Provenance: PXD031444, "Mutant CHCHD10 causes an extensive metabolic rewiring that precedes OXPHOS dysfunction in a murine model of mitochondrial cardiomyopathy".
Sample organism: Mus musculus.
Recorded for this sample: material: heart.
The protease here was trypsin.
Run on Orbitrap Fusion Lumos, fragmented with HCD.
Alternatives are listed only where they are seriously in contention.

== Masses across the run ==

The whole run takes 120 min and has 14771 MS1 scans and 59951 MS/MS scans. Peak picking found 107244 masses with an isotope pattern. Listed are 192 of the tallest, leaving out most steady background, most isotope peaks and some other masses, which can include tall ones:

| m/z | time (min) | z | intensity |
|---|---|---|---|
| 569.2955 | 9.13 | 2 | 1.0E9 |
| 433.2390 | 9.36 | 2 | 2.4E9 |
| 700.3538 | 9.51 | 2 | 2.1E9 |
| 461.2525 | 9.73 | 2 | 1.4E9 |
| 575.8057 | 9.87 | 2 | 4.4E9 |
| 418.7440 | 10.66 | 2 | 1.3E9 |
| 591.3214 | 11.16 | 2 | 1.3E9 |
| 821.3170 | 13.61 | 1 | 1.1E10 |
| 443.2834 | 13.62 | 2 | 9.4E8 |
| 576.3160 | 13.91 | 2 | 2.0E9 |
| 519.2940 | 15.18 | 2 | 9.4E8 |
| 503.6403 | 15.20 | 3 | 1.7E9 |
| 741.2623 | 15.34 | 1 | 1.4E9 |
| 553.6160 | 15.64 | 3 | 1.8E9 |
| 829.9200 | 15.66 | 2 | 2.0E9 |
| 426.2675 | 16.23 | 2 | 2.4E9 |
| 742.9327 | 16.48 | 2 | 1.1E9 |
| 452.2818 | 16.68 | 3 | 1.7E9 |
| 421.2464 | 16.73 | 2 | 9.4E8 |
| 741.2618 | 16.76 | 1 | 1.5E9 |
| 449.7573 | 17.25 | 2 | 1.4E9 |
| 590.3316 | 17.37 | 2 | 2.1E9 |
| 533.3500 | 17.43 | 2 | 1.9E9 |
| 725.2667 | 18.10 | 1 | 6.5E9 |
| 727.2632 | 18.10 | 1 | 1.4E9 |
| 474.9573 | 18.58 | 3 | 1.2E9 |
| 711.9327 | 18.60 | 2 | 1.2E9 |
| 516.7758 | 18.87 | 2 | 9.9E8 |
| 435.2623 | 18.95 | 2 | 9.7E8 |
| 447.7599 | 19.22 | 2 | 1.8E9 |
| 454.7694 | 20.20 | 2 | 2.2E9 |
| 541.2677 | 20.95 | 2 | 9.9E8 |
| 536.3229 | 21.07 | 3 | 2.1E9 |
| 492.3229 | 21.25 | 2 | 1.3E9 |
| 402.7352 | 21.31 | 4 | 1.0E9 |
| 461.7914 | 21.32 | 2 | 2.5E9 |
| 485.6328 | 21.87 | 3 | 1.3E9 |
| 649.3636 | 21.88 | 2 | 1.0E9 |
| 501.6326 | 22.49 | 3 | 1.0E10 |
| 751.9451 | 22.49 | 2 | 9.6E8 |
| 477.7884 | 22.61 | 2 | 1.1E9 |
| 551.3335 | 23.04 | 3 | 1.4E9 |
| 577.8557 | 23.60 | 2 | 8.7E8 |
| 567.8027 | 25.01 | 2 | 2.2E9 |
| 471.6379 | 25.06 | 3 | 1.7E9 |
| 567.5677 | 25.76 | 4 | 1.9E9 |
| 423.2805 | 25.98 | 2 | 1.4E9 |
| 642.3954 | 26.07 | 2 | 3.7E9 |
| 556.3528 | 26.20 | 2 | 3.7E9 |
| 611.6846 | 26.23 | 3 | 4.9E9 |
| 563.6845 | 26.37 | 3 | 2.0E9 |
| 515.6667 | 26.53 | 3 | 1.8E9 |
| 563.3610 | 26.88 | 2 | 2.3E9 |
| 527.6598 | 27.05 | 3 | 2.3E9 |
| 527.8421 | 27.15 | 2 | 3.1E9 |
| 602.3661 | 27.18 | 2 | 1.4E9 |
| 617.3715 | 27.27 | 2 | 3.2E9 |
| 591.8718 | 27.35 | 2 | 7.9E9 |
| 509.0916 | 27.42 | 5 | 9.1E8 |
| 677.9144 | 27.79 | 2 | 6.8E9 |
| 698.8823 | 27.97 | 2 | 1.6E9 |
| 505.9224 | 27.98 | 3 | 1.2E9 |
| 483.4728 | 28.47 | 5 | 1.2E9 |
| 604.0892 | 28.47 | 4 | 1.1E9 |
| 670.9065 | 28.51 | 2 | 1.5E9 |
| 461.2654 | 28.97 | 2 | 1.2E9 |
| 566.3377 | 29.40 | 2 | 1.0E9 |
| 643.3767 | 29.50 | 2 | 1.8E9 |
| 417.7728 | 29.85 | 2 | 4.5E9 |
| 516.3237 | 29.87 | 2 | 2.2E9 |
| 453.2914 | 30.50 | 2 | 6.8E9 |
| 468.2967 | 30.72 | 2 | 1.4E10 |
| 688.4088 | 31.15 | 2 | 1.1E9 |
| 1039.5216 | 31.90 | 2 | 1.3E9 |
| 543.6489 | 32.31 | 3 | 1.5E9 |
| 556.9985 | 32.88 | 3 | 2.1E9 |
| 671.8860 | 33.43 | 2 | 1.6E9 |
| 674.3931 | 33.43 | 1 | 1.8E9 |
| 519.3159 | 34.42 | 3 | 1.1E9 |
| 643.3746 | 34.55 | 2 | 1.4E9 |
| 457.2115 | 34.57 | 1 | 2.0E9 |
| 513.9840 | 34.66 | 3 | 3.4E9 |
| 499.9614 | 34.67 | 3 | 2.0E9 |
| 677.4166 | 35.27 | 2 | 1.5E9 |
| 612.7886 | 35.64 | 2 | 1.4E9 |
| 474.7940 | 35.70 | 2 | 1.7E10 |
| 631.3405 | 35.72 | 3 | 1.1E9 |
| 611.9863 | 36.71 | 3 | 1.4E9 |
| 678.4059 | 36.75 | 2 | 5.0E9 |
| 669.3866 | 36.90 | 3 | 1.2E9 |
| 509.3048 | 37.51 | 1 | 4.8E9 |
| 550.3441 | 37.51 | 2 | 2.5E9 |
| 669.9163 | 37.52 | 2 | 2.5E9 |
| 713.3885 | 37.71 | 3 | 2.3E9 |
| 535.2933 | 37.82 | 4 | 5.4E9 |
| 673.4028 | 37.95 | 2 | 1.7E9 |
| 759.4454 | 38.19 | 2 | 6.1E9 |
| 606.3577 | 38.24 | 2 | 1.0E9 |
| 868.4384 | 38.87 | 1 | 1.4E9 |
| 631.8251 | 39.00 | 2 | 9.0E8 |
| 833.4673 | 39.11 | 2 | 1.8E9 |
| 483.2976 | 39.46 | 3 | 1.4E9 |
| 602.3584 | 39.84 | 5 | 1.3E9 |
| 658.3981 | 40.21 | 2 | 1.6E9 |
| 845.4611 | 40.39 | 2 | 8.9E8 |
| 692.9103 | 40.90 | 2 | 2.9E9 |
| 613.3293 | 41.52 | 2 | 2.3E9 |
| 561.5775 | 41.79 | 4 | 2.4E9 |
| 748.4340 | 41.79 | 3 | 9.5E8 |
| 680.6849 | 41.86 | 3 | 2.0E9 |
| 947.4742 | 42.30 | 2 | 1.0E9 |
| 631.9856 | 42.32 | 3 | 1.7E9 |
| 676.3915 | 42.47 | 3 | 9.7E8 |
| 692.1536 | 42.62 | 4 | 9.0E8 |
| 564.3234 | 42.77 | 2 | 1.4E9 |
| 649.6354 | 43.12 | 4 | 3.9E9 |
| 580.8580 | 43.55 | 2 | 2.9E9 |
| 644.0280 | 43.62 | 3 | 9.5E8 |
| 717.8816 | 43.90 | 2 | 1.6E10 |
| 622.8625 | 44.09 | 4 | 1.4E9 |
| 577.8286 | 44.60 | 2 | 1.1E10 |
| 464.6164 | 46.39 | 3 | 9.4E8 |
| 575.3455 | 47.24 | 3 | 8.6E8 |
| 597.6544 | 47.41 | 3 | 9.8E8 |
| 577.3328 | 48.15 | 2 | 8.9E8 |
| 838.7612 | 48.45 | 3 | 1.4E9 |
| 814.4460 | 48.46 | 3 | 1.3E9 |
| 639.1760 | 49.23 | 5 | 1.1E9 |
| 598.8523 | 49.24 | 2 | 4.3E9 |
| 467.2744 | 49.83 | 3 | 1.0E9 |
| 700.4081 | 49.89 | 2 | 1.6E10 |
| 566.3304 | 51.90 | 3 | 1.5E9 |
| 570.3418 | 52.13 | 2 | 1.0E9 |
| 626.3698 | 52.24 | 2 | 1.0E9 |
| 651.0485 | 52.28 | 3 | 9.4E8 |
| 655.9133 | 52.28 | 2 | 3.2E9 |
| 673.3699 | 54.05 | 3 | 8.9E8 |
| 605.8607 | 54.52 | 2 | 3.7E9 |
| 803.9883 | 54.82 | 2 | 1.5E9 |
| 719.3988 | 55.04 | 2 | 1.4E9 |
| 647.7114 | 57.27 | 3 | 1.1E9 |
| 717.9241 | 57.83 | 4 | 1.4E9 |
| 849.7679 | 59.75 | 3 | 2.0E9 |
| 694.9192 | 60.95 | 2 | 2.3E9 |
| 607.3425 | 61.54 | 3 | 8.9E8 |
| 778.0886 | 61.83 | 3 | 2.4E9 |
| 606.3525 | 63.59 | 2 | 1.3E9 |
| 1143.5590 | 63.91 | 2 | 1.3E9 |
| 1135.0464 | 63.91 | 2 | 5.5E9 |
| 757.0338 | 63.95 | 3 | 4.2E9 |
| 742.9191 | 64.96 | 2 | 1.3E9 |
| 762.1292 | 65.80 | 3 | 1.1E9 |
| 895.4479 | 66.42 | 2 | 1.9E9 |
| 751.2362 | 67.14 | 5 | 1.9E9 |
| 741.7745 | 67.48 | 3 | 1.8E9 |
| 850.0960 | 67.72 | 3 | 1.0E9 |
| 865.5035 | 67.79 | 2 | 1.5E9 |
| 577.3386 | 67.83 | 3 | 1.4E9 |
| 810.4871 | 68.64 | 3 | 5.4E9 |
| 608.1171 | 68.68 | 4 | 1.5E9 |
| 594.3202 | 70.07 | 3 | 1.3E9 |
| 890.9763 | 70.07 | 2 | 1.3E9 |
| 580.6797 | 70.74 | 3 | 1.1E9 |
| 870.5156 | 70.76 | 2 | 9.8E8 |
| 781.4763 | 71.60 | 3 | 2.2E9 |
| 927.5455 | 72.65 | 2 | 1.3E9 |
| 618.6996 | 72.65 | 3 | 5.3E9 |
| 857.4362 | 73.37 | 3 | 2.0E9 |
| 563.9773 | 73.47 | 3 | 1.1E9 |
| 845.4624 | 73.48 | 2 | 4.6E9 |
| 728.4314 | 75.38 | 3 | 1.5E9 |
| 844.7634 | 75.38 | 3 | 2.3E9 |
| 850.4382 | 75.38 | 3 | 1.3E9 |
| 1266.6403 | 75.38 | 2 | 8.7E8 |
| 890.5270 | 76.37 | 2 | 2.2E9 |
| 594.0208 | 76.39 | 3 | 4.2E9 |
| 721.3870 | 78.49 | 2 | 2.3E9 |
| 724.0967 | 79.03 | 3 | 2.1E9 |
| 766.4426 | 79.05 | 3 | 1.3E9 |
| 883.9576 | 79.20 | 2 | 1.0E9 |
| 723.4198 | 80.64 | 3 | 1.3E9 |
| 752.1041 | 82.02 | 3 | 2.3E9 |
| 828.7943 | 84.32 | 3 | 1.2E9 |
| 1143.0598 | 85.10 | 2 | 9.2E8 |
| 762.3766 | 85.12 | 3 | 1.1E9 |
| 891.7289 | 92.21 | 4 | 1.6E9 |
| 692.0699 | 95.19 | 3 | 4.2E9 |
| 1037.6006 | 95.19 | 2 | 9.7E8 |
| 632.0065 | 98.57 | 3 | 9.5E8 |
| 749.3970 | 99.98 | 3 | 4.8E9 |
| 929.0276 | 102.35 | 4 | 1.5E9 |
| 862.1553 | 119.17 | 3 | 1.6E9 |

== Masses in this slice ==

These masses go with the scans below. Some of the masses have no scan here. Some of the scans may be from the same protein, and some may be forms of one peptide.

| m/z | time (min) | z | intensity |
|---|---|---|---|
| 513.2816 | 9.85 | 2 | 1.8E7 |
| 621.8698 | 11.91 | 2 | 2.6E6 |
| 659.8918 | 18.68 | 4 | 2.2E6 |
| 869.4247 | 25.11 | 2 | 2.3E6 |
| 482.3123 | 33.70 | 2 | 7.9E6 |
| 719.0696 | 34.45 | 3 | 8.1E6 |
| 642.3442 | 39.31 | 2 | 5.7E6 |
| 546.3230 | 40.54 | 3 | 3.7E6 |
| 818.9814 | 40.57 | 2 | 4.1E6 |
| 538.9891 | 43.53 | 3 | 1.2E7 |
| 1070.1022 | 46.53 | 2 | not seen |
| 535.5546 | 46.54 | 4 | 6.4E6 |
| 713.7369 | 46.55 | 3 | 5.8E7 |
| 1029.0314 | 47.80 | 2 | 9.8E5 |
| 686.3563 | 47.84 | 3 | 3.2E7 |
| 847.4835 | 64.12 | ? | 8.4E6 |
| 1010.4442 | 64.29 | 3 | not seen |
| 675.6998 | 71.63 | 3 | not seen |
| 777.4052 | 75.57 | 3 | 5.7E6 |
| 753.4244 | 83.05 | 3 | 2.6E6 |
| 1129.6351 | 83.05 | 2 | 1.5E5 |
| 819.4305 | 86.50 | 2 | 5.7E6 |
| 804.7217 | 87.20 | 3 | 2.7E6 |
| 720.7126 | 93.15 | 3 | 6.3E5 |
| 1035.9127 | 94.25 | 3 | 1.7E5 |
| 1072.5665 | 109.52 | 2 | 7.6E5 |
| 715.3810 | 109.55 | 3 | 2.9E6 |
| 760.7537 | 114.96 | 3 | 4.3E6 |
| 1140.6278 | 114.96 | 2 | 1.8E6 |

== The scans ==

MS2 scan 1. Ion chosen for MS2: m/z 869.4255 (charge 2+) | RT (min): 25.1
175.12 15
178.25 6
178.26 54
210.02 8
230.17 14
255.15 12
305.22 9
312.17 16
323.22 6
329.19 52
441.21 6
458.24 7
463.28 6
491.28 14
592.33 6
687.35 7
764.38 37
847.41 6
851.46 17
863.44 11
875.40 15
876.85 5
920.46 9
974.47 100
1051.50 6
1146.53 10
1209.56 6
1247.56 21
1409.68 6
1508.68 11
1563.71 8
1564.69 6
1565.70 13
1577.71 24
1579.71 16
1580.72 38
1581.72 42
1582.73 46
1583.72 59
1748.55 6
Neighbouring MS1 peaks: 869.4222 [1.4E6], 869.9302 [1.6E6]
Possible identities:
- [TMTpro]-GETGDVGMTGAEGPR, confident, 99%
Fragment ions: y1+ = 175.12; y3+ = 329.19; y4+ = 458.24; y7+ = 687.35; y9+ = 875.40; y10+ = 974.47; y12+ = 1146.53; y13+ = 1247.56; b2+ = 491.28; b3+ = 592.33; b5+ = 764.38; b6+ = 863.44; b7+ = 920.46; b8+ = 1051.50; b10+ = 1209.56; b14+ = 1563.71; y2-NH3+ = 255.15; y3-NH3+ = 312.17; y4-NH3+ = 441.21; a2+ = 463.28; whole tag = 305.22

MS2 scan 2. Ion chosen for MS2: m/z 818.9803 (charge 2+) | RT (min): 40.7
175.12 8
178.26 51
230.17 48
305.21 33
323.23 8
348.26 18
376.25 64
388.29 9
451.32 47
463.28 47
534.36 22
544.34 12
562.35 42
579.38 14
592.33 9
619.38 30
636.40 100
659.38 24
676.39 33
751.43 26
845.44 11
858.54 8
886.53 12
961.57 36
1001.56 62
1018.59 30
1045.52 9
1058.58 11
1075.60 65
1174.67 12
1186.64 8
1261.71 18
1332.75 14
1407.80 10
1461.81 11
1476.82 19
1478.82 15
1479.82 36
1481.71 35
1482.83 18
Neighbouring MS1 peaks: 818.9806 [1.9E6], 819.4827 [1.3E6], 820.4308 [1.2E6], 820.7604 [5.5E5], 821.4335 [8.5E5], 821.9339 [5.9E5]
Possible identities:
- [TMTpro]-ASVGGPLDGQK[TMTpro], confident, 99%
Fragment ions: y1+ = 451.32; y2+ = 579.38; y3+ = 636.40; y4+ = 751.43; y6+ = 961.57; y7+ = 1018.59; y8+ = 1075.60; y9+ = 1174.67; y10+ = 1261.71; b1+ = 376.25; b2+ = 463.28; b3+ = 562.35; b4+ = 619.38; b5+ = 676.39; b7+ = 886.53; b8+ = 1001.56; b9+ = 1058.58; b10+ = 1186.64; b3-H2O+ = 544.34; a1+ = 348.26; a3+ = 534.36; a7+ = 858.54; whole tag = 305.21

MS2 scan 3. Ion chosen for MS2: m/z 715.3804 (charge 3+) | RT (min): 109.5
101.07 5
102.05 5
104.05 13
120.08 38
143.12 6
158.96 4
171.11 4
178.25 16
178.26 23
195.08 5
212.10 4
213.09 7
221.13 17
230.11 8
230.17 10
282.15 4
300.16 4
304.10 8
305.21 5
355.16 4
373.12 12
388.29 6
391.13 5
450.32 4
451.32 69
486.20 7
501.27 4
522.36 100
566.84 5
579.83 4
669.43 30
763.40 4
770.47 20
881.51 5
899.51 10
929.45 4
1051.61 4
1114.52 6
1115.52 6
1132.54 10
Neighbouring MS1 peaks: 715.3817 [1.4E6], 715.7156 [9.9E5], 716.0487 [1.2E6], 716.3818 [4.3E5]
Possible identities:
- DGMSLQTLTQGLETFAK[TMTpro], confident, 99%
Fragment ions: y1+ = 451.32; y2+ = 522.36; y3+ = 669.43; y4+ = 770.47; y5+ = 899.51; b3+ = 304.10; b4+ = 391.13; b11+ = 1132.54; y5-H2O+ = 881.51; y7-H2O+ = 1051.61; b4-H2O+ = 373.12; b5-H2O+ = 486.20; b9-H2O+ = 929.45; b11-H2O+ = 1114.52; int GL-CO = 143.12; int GL = 171.11; int QT-H2O = 212.10; int QT = 230.11; int GLE-H2O = 282.15; int GLE = 300.16; imm. Q = 101.07; imm. E = 102.05; imm. M = 104.05; imm. F = 120.08; whole tag = 305.21; b11-H2O+ M+1 = 1115.52

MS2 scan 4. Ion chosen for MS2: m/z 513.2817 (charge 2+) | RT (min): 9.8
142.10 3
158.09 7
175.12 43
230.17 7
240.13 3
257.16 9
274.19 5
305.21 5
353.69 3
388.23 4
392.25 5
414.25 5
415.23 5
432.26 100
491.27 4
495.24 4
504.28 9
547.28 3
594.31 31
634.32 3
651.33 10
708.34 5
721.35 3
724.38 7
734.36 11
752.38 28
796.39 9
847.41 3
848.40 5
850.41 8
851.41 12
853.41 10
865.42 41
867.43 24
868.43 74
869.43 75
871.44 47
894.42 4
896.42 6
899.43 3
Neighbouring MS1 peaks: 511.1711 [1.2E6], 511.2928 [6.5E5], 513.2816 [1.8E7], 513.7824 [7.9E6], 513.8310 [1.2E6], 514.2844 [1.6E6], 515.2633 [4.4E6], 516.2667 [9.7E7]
Possible identities:
- [TMTpro]-SSDGTVR, confident, 99%
Fragment ions: y1+ = 175.12; y2+ = 274.19; y4+ = 432.26; y5+ = 547.28; y6+ = 634.32; b1+ = 392.25; b3+ = 594.31; b4+ = 651.33; b5+ = 752.38; y1-NH3+ = 158.09; y2-NH3+ = 257.16; y4-H2O+ = 414.25; y4-NH3+ = 415.23; b5-H2O+ = 734.36; a5+ = 724.38; parent-H2O++ = 504.28; whole tag = 305.21

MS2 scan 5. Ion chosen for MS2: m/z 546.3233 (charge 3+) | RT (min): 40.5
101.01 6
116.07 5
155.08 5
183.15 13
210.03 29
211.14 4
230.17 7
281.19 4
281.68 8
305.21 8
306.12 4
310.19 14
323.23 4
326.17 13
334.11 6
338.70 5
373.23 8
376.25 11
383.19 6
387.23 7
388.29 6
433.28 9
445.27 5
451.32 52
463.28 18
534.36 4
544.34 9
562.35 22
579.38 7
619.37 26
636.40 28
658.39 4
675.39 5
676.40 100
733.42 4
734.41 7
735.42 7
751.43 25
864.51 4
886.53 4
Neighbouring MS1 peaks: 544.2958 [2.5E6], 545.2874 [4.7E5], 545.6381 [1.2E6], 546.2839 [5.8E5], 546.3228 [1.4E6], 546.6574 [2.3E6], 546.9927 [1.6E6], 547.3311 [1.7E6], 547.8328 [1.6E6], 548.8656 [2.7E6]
The same neutral mass as scan 2, at another charge and at about the same time. Recurring here: scan 2's b3+, b4+, b5+, b7+, y1+, y2+, y3+ and y4+.
Possible identities:
- [TMTpro]-ASVGGPLDGQK[TMTpro], confident, 99%
Fragment ions: y1+ = 451.32; y2+ = 579.38; y3+ = 636.40; y4+ = 751.43; y5+ = 864.51; b1+ = 376.25; b2+ = 463.28; b3+ = 562.35; b4+ = 619.37; b5+ = 676.40; b7+ = 886.53; y2-NH3++ = 281.68; y3-NH3++ = 310.19; y4-H2O+ = 733.42; b2-H2O+ = 445.27; b3-H2O+ = 544.34; b5-H2O+ = 658.39; a3+ = 534.36; int GP = 155.08; int PL-CO = 183.15; int PL = 211.14; int PLD = 326.17; int GPLD = 383.19; whole tag = 305.21

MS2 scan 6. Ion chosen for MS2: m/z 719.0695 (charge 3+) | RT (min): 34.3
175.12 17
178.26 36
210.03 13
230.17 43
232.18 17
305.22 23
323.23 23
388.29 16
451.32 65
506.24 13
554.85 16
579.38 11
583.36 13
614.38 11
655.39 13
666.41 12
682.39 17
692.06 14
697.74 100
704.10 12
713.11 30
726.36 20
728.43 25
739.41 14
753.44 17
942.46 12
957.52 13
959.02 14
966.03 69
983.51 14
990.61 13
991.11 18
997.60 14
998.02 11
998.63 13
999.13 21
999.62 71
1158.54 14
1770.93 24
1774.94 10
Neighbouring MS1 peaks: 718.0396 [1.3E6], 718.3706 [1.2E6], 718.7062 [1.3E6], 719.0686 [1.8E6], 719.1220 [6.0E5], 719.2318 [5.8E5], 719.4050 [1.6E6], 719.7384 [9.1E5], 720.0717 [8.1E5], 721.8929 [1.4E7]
Possible identities:
- [TMTpro]-K[TMTpro]LEEGM[Oxidation]DNYK[TMTpro], confident, 99%
Fragment ions: y1+ = 451.32; y2+ = 614.38; y3+ = 728.43; b4++ = 554.85; b5++ = 583.36; y6-CH4SO+ = 983.51; y7-H2O+ = 1158.54; parent-CH4SO+++ = 697.74; whole tag = 305.22

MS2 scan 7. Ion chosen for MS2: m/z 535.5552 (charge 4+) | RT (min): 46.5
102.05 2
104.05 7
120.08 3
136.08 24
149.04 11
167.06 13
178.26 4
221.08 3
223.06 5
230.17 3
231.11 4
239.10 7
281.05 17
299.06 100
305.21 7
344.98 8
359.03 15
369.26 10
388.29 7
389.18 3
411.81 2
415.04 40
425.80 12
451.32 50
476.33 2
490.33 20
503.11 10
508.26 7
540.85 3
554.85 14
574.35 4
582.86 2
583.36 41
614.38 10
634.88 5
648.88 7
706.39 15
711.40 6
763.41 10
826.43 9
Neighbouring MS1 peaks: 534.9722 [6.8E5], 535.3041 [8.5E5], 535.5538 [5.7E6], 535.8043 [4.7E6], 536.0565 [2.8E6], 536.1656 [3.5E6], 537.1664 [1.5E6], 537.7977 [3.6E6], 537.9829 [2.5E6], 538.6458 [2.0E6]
Against scan 6, the neutral mass is about 15.99 Da lighter. Recurring here: that scan's b4++, b5++, y1+ and y2+.
Possible identities:
- [TMTpro]-K[TMTpro]LEEGMDNYK[TMTpro], confident, 99%
Fragment ions: y1+ = 451.32; y2+ = 614.38; b1++ = 369.26; b2++ = 425.80; b3++ = 490.33; b4++ = 554.85; b5++ = 583.36; b6++ = 648.88; b7++ = 706.39; b8++ = 763.41; y3-NH3+ = 711.40; y4-NH3+ = 826.43; b5-H2O++ = 574.35; imm. E = 102.05; imm. M = 104.05; imm. Y = 136.08; whole tag = 305.21

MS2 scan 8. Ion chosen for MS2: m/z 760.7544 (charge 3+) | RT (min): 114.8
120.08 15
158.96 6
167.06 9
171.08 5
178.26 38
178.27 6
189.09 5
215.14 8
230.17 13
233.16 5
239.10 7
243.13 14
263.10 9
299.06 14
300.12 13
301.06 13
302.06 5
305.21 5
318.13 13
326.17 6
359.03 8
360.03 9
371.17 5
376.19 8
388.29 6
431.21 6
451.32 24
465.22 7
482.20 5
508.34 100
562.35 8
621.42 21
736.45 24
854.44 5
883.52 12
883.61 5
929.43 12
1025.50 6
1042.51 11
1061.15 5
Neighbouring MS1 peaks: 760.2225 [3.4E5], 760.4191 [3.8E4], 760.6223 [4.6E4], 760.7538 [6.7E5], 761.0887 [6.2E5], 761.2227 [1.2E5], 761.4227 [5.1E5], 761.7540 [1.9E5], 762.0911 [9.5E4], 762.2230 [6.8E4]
Possible identities:
- TSEIQGANQLLELFDLGK[TMTpro], confident, 99%
Fragment ions: y1+ = 451.32; y2+ = 508.34; y3+ = 621.42; y4+ = 736.45; y5+ = 883.52; b2+ = 189.09; b3+ = 318.13; b4+ = 431.21; b9+ = 929.43; b10+ = 1042.51; b2-H2O+ = 171.08; b3-H2O+ = 300.12; b10-NH3+ = 1025.50; int EI-CO = 215.14; int EI = 243.13; int FD = 263.10; int QGAN = 371.17; int LFD = 376.19; imm. F = 120.08; whole tag = 305.21

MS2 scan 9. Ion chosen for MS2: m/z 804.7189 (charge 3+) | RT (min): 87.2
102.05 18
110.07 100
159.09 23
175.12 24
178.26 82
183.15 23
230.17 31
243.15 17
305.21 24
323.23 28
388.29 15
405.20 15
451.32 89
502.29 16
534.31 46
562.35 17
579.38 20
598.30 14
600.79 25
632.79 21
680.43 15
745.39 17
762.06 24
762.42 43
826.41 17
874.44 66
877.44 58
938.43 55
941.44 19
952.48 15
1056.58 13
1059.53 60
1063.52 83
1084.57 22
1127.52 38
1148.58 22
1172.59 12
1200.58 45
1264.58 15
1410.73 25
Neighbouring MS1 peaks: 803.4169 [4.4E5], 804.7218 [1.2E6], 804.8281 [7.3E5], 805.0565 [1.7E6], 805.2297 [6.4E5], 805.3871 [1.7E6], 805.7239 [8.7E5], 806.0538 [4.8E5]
Possible identities:
- [TMTpro]-M[Oxidation]NWGEPIHWDLDM[Oxidation]YIR, fairly confident, 90%
Fragment ions: y1+ = 175.12; y4+ = 598.30; y6+ = 826.41; y7+ = 941.44; y8+ = 1127.52; y9+ = 1264.58; y9++ = 632.79; b5+ = 938.43; b7+ = 1148.58; y4-CH4SO+ = 534.31; y6-CH4SO+ = 762.42; y7-CH4SO+ = 877.44; y8-CH4SO+ = 1063.52; y9-CH4SO+ = 1200.58; y9-CH4SO++ = 600.79; y11-CH4SO+ = 1410.73; b2-CH4SO+ = 502.29; b4-CH4SO+ = 745.39; b5-CH4SO+ = 874.44; b7-CH4SO+ = 1084.57; imm. E = 102.05; imm. H = 110.07; imm. W = 159.09; whole tag = 305.21

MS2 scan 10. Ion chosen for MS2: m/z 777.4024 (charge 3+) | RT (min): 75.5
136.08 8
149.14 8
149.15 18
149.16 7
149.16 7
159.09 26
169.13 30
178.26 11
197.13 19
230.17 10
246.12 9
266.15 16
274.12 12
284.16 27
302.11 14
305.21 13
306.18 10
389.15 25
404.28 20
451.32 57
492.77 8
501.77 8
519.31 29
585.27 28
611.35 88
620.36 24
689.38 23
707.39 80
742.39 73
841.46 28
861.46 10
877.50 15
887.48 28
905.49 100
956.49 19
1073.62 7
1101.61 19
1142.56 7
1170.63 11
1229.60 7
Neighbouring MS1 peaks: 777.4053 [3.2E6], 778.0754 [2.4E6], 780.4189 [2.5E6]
Possible identities:
- [TMTpro]-VDTSPTPVSWDVMC[Carbamidomethyl]K[TMTpro], fairly confident, 90%
Fragment ions: y1+ = 451.32; y2+ = 611.35; y2++ = 306.18; y3+ = 742.39; y4+ = 841.46; y5+ = 956.49; y6+ = 1142.56; y7+ = 1229.60; b1+ = 404.28; b2+ = 519.31; b3+ = 620.36; b4+ = 707.39; b6+ = 905.49; b8+ = 1101.61; b4-H2O+ = 689.38; b6-H2O+ = 887.48; b9-H2O+ = 1170.63; a6+ = 877.50; a8+ = 1073.62; int PV-CO = 169.13; int PV = 197.13; int SW-CO = 246.12; int PVS-H2O = 266.15; int SW = 274.12; int PVS = 284.16; int WD = 302.11; int SWD = 389.15; int PVSWD = 585.27; imm. W = 159.09; whole tag = 305.21

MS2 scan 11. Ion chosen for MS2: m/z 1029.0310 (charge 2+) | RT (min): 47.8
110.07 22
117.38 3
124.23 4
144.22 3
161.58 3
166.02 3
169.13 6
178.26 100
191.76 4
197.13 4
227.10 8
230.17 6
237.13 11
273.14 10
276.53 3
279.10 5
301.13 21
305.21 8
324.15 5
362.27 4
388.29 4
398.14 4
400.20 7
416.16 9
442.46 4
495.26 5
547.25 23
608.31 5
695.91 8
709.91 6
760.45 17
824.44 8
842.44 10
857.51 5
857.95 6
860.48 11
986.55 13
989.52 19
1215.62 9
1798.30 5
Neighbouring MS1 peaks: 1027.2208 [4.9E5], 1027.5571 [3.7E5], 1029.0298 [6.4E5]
Possible identities:
- GGDPTK[TMTpro]EPEPVVHYDI, fairly confident, 85%
Fragment ions: y4+ = 547.25; y7+ = 842.44; b6+ = 860.48; b7+ = 989.52; b9+ = 1215.62; b9++ = 608.31; b13++ = 824.44; int PEP = 324.15; int VHY = 400.20; int HYD = 416.16; int PTK[TMTpro]E = 760.45; int PTK[TMTpro]EP = 857.51; int PTK[TMTpro]EPE = 986.55; imm. H = 110.07; whole tag = 305.21

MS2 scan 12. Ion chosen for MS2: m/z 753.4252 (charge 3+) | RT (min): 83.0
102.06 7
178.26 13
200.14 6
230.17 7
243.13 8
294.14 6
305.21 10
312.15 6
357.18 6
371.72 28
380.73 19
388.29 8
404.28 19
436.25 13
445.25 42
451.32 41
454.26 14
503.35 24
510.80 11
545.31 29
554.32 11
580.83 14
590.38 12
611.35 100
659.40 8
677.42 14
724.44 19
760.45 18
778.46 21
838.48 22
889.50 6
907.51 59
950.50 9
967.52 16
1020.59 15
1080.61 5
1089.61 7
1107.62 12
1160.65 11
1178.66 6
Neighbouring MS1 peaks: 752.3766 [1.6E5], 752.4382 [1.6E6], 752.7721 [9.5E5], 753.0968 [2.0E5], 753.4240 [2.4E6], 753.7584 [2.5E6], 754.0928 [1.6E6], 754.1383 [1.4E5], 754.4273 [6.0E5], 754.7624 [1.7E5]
Possible identities:
- [TMTpro]-VVSSTELSALENIC[Carbamidomethyl]K[TMTpro], confident, 99%
Fragment ions: y1+ = 451.32; y2+ = 611.35; y3+ = 724.44; y4+ = 838.48; y5+ = 967.52; y6+ = 1080.61; b1+ = 404.28; b2+ = 503.35; b3+ = 590.38; b4+ = 677.42; b5+ = 778.46; b6+ = 907.51; b7+ = 1020.59; b8+ = 1107.62; b9+ = 1178.66; y5-NH3+ = 950.50; b4-H2O+ = 659.40; b5-H2O+ = 760.45; b6-H2O+ = 889.50; b8-H2O+ = 1089.61; b9-H2O+ = 1160.65; int EL = 243.13; int LEN = 357.18; imm. E = 102.06; whole tag = 305.21

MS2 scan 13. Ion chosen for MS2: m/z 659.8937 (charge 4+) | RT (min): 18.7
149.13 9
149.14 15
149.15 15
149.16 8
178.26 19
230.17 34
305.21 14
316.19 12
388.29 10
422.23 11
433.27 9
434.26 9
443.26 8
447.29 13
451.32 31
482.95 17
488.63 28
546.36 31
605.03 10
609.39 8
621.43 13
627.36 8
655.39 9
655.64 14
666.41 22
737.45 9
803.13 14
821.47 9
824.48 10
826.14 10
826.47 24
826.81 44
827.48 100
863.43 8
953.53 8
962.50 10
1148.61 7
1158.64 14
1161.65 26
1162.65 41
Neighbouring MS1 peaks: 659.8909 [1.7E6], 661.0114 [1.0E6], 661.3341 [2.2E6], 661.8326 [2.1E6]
Possible identities:
- [TMTpro]-QQK[TMTpro]K[TMTpro]EEESAGGTK[TMTpro], confident, 99%
Fragment ions: y1+ = 451.32; y3+ = 609.39; y4+ = 666.41; y5+ = 737.45; y6+ = 824.48; y7+ = 953.53; b1+ = 433.27; b7+++ = 605.03; parent-H2O++++ = 655.39; parent-NH3++++ = 655.64; whole tag = 305.21

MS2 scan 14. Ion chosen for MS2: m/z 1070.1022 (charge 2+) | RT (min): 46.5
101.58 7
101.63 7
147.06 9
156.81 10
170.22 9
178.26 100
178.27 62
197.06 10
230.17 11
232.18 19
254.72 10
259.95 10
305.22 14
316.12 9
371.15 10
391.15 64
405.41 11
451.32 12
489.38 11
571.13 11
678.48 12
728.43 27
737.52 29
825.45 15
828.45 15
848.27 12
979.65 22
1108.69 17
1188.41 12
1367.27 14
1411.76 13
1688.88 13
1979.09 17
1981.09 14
Possible identities:
- [TMTpro]-K[TMTpro]LEEGMDNYK[TMTpro], confident, 99%
Fragment ions: y1+ = 451.32; y3+ = 728.43; b1+ = 737.52; b3+ = 979.65; b4+ = 1108.69; b7+ = 1411.76; b9+ = 1688.88; y4-H2O+ = 825.45; whole tag = 305.22

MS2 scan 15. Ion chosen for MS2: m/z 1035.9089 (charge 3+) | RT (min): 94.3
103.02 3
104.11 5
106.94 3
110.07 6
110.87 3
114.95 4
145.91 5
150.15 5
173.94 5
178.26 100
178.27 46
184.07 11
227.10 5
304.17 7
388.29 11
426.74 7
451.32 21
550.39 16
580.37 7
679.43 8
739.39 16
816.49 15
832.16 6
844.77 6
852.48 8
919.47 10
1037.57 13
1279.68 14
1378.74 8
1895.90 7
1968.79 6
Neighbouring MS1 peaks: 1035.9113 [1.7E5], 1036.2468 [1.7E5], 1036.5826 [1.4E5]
Possible identities:
- [TMTpro]-TFEGLGQLEVLTLNDNQIHEVK[TMTpro], fairly confident, 90%
Fragment ions: y1+ = 451.32; y2+ = 550.39; y3+ = 679.43; y4+ = 816.49; b4+ = 739.39; b5+ = 852.48; b7+ = 1037.57; b9+ = 1279.68; b10+ = 1378.74; imm. H = 110.07

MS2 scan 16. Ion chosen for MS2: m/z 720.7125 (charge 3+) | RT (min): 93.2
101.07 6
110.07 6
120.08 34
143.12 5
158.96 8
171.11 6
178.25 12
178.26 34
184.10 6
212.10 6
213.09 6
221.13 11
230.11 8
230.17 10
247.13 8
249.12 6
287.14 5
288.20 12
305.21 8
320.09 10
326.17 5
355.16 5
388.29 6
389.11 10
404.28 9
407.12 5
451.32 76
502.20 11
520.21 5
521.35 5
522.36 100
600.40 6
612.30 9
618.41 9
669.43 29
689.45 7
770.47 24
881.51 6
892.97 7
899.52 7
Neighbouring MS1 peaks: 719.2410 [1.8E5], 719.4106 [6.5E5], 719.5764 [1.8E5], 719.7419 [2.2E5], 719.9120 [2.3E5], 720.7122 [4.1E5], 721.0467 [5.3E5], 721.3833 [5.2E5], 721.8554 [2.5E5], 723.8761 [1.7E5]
Relative to scan 3, this peptide measures about 16.00 Da heavier. Recurring here: scan 3's y1+, y2+, y3+, y4+ and y5+. Shifted by that mass: that scan's b3+ to 320.09, b4+ to 407.12.
Possible identities:
- DGM[Oxidation]SLQTLTQGLETFAK[TMTpro], confident, 99%
Fragment ions: y1+ = 451.32; y2+ = 522.36; y3+ = 669.43; y4+ = 770.47; y5+ = 899.52; b3+ = 320.09; b4+ = 407.12; b5+ = 520.21; y5-H2O+ = 881.51; b4-H2O+ = 389.11; b5-H2O+ = 502.20; int GL-CO = 143.12; int GL = 171.11; int QT-H2O = 212.10; int TF-CO = 221.13; int QT = 230.11; int TF = 249.12; int TQG = 287.14; imm. Q = 101.07; imm. F = 120.08; whole tag = 305.21

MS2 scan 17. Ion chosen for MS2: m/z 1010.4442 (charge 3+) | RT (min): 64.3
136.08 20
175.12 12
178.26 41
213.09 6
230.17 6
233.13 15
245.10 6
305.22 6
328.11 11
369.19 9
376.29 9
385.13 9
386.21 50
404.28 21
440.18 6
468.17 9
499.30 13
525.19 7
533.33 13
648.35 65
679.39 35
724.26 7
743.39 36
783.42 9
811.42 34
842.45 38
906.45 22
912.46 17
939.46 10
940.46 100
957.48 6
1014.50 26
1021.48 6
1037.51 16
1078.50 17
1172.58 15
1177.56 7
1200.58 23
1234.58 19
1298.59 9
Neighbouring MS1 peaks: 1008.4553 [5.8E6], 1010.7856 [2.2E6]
Possible identities:
- [TMTpro]-VEDYEPYPDDGM[Oxidation]GYGDYPM[Oxidation]LPNR, confident, 99%
Fragment ions: y1+ = 175.12; y3+ = 386.21; y4+ = 499.30; y6+ = 743.39; y7+ = 906.45; y8+ = 1021.48; y9+ = 1078.50; y11+ = 1298.59; b1+ = 404.28; b2+ = 533.33; b3+ = 648.35; b4+ = 811.42; b5+ = 940.46; b6+ = 1037.51; b7+ = 1200.58; y3-NH3+ = 369.19; y6-CH4SO+ = 679.39; y7-CH4SO+ = 842.45; y8-CH4SO+ = 957.48; y9-CH4SO+ = 1014.50; y10-CH4SO+ = 1177.56; y11-CH4SO+ = 1234.58; a1+ = 376.29; a4+ = 783.42; a5+ = 912.46; a7+ = 1172.58; int PD = 213.09; int PM[Oxidation] = 245.10; int PDD = 328.11; int PDDG = 385.13; imm. Y = 136.08; whole tag = 305.22

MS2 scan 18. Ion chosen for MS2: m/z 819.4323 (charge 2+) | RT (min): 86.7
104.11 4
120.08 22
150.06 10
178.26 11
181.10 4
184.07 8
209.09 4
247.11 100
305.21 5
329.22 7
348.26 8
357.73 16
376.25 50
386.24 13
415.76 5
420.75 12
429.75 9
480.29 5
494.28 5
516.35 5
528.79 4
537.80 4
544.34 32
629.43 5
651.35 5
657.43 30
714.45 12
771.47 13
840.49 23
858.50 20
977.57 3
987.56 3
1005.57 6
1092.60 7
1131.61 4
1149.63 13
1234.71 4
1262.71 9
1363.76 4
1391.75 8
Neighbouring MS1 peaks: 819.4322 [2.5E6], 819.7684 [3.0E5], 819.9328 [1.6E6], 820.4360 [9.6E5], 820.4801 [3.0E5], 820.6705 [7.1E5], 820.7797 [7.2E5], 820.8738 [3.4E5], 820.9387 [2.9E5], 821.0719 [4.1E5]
Possible identities:
- [TMTpro]-APALGGSFSGLEPM, confident, 99%
Fragment ions: y1+ = 150.06; y2+ = 247.11; b1+ = 376.25; b3+ = 544.34; b4+ = 657.43; b5+ = 714.45; b6+ = 771.47; b7+ = 858.50; b8+ = 1005.57; b9+ = 1092.60; b10+ = 1149.63; b11+ = 1262.71; b12+ = 1391.75; b7-H2O+ = 840.49; b8-H2O+ = 987.56; b10-H2O+ = 1131.61; a1+ = 348.26; a3+ = 516.35; a4+ = 629.43; a8+ = 977.57; a11+ = 1234.71; a12+ = 1363.76; imm. F = 120.08; whole tag = 305.21

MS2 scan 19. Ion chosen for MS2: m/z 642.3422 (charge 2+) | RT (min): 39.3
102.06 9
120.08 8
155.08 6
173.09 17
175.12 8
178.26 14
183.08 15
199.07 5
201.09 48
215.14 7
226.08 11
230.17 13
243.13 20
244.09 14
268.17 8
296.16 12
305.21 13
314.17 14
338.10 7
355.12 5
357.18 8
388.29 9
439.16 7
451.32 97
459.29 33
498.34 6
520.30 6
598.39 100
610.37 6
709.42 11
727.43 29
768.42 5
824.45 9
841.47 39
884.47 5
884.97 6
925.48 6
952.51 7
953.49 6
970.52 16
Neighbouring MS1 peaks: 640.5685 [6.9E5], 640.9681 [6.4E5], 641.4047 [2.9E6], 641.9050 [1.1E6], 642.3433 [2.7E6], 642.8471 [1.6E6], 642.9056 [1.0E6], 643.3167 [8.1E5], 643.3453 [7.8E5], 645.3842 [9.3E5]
Possible identities:
- EALENEFK[TMTpro], confident, 99%
Fragment ions: y1+ = 451.32; y2+ = 598.39; y3+ = 727.43; y4+ = 841.47; y5+ = 970.52; b2+ = 201.09; b3+ = 314.17; y3-H2O+ = 709.42; y4-NH3+ = 824.45; y5-H2O+ = 952.51; y5-NH3+ = 953.49; b2-H2O+ = 183.08; b3-H2O+ = 296.16; a1+ = 102.06; a2+ = 173.09; int LE-CO = 215.14; int EN-H2O = 226.08; int LE = 243.13; int EN = 244.09; int LEN = 357.18; imm. F = 120.08; whole tag = 305.21

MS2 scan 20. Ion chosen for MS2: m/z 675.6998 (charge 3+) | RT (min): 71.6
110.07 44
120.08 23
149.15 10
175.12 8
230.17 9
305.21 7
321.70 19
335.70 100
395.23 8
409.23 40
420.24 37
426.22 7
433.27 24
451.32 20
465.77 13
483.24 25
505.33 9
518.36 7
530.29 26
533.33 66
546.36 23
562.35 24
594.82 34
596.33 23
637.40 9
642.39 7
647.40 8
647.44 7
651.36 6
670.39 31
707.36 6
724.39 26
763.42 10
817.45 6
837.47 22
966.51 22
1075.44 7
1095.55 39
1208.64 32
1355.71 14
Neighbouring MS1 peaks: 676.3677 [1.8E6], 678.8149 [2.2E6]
Possible identities:
- [TMTpro]-DLHFLEELQLGHNR, confident, 99%
Fragment ions: y1+ = 175.12; y3+ = 426.22; y4+ = 483.24; y5+ = 596.33; y6+ = 724.39; y7+ = 837.47; y8+ = 966.51; y9+ = 1095.55; y10+ = 1208.64; y11+ = 1355.71; b1+ = 420.24; b2+ = 533.33; b3+ = 670.39; b3++ = 335.70; b4+ = 817.45; b4++ = 409.23; b5++ = 465.77; b6++ = 530.29; b7++ = 594.82; b8++ = 651.36; y6-NH3+ = 707.36; b10-NH3++ = 763.42; a2+ = 505.33; a3+ = 642.39; imm. H = 110.07; imm. F = 120.08; whole tag = 305.21

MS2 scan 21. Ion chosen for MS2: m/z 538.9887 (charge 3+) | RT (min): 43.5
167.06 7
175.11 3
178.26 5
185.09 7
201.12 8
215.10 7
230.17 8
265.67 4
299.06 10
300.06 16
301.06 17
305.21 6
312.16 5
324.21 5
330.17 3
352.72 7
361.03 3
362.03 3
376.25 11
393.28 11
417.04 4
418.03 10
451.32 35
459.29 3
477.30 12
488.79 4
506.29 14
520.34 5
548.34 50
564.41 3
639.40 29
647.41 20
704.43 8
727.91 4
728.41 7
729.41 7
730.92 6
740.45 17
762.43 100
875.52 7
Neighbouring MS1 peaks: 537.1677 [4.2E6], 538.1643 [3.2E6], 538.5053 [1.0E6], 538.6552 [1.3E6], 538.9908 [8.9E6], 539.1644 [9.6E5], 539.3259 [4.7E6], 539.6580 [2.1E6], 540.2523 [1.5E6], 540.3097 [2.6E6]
Possible identities:
- [TMTpro]-ATAVDITTSK[TMTpro], confident, 99%
Fragment ions: y1+ = 451.32; y3+ = 639.40; y4+ = 740.45; b1+ = 376.25; b2+ = 477.30; b3+ = 548.34; b4+ = 647.41; b5+ = 762.43; b6+ = 875.52; b2-H2O+ = 459.29; a3+ = 520.34; int VD = 215.10; int DIT-H2O = 312.16; int DIT = 330.17; whole tag = 305.21

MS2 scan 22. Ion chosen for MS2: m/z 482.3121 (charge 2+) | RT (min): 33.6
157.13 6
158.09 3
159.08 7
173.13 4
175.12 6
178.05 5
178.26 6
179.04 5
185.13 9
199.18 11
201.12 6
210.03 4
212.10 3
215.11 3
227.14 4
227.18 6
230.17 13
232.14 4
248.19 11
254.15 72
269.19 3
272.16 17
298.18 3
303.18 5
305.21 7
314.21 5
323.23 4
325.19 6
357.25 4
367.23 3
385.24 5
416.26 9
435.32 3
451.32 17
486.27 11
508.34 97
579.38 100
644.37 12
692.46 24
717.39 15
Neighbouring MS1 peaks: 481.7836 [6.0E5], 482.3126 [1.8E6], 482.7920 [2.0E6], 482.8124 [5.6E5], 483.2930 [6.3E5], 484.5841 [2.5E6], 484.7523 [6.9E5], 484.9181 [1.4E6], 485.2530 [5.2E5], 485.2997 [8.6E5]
Possible identities:
- ASLLAGK[TMTpro], confident, 98%
Fragment ions: y1+ = 451.32; y2+ = 508.34; y3+ = 579.38; y4+ = 692.46; b2+ = 159.08; b3+ = 272.16; b4+ = 385.24; b3-H2O+ = 254.15; b4-H2O+ = 367.23; a4+ = 357.25; int LA-CO = 157.13; int SL-CO = 173.13; int LA = 185.13; int LL-CO = 199.18; int SL = 201.12; int LL = 227.18; int SLL = 314.21; whole tag = 305.21

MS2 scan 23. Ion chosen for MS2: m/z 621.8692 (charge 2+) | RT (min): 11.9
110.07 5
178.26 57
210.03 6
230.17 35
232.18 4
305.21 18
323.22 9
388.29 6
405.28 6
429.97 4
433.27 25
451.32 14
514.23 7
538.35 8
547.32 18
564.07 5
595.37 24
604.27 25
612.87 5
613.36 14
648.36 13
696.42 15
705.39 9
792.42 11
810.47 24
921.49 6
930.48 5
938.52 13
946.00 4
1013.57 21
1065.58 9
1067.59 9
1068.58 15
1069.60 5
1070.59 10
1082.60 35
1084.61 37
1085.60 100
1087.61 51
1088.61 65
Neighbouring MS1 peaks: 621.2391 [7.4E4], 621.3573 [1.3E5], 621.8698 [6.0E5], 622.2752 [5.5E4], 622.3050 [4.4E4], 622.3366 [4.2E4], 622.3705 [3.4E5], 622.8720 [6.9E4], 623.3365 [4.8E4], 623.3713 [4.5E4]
Possible identities: no confident match

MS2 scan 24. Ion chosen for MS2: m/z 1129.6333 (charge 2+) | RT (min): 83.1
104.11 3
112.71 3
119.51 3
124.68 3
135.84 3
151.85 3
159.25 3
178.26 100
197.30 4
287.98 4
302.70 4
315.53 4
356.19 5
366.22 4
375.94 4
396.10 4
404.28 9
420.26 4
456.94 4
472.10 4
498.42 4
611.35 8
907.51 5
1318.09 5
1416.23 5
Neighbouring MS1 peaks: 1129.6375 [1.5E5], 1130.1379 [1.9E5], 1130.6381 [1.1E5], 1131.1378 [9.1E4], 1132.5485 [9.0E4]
The same neutral mass as scan 12, in a different charge state and at about the same time. Recurring here: that scan's b1+, b6+ and y2+.
Possible identities:
- [TMTpro]-VVSSTELSALENIC[Carbamidomethyl]K[TMTpro], tentative, 60%
Fragment ions: y2+ = 611.35; b1+ = 404.28; b6+ = 907.51

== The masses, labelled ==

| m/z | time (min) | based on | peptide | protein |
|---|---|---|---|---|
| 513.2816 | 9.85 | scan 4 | [TMTpro]-SSDGTVR | Mdp1 |
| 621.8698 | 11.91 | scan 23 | no label | - |
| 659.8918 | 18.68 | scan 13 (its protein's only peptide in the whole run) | [TMTpro]-QQK[TMTpro]K[TMTpro]EEESAGGTK[TMTpro] | Ube2m (rests on one peptide) |
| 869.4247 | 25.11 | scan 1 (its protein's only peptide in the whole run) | [TMTpro]-GETGDVGMTGAEGPR | Adipoq (rests on one peptide) |
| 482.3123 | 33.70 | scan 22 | ASLLAGK[TMTpro] | Acot2 (or a close relative) |
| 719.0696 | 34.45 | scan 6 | [TMTpro]-K[TMTpro]LEEGM[Oxidation]DNYK[TMTpro] | Gsto1 |
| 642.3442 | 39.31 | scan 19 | EALENEFK[TMTpro] | Gsto1 |
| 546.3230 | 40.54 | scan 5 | [TMTpro]-ASVGGPLDGQK[TMTpro] | Palld |
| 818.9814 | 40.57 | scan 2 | [TMTpro]-ASVGGPLDGQK[TMTpro] | Palld |
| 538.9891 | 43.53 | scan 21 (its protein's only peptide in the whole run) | [TMTpro]-ATAVDITTSK[TMTpro] | Hspa12a (rests on one peptide) |
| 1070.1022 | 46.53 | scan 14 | [TMTpro]-K[TMTpro]LEEGMDNYK[TMTpro] | Gsto1 |
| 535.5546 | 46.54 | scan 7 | [TMTpro]-K[TMTpro]LEEGMDNYK[TMTpro] | Gsto1 |
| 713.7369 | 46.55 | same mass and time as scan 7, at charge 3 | [TMTpro]-K[TMTpro]LEEGMDNYK[TMTpro] | Gsto1 |
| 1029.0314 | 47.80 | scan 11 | GGDPTK[TMTpro]EPEPVVHYDI | Ndufb8 |
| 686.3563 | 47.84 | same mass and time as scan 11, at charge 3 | GGDPTK[TMTpro]EPEPVVHYDI | Ndufb8 |
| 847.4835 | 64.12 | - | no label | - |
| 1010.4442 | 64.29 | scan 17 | [TMTpro]-VEDYEPYPDDGM[Oxidation]GYGDYPM[Oxidation]LPNR | Ndufb8 |
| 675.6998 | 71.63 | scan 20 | [TMTpro]-DLHFLEELQLGHNR | Igfals |
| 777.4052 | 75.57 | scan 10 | [TMTpro]-VDTSPTPVSWDVMC[Carbamidomethyl]K[TMTpro] | Ndufb8 |
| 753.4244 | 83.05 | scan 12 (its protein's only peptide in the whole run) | [TMTpro]-VVSSTELSALENIC[Carbamidomethyl]K[TMTpro] | Tars3 (rests on one peptide) |
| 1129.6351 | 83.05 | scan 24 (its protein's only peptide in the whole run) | [TMTpro]-VVSSTELSALENIC[Carbamidomethyl]K[TMTpro] (uncertain) | Tars3, if the peptide is right (rests on one peptide) |
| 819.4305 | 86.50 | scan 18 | [TMTpro]-APALGGSFSGLEPM | Acot2 |
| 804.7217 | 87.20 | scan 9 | [TMTpro]-M[Oxidation]NWGEPIHWDLDM[Oxidation]YIR | Ndufb8 |
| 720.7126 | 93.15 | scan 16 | DGM[Oxidation]SLQTLTQGLETFAK[TMTpro] | Mdp1 |
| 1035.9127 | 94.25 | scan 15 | [TMTpro]-TFEGLGQLEVLTLNDNQIHEVK[TMTpro] | Igfals |
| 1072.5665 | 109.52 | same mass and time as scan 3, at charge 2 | DGMSLQTLTQGLETFAK[TMTpro] | Mdp1 |
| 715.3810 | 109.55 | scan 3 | DGMSLQTLTQGLETFAK[TMTpro] | Mdp1 |
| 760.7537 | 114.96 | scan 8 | TSEIQGANQLLELFDLGK[TMTpro] | Mdp1 |
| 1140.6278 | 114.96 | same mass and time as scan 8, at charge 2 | TSEIQGANQLLELFDLGK[TMTpro] | Mdp1 |

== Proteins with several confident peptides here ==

- Scans 3, 4, 8 and 16: 3 peptides of Magnesium-dependent phosphatase 1 (Mdp1, Q9D967). These scans cover residues 32-38, 71-88 and 143-159 of its 164 residues.
- Scans 6, 7, 14 and 19: 2 peptides of Glutathione S-transferase omega-1 (Gsto1, O09131). These scans cover residues 144-161 of its 240 residues.
- Scans 9, 10, 11 and 17: 4 peptides of NADH dehydrogenase [ubiquinone] 1 beta subcomplex subunit 8, mitochondrial (Ndufb8, Q9D6J5). These scans cover residues 59-81, 99-114, 117-131 and 171-186 of its 186 residues.
- Scans 15 and 20: 2 peptides of Insulin-like growth factor-binding protein complex acid labile subunit (Igfals, P70389). These scans cover residues 312-325 and 333-354 of its 603 residues.
- Scans 18 and 22: 2 peptides of Acyl-coenzyme A thioesterase 2, mitochondrial (Acot2, Q9QYR9). These scans cover residues 106-119 and 216-222 of its 453 residues. 1 of the peptides could also come from a close relative.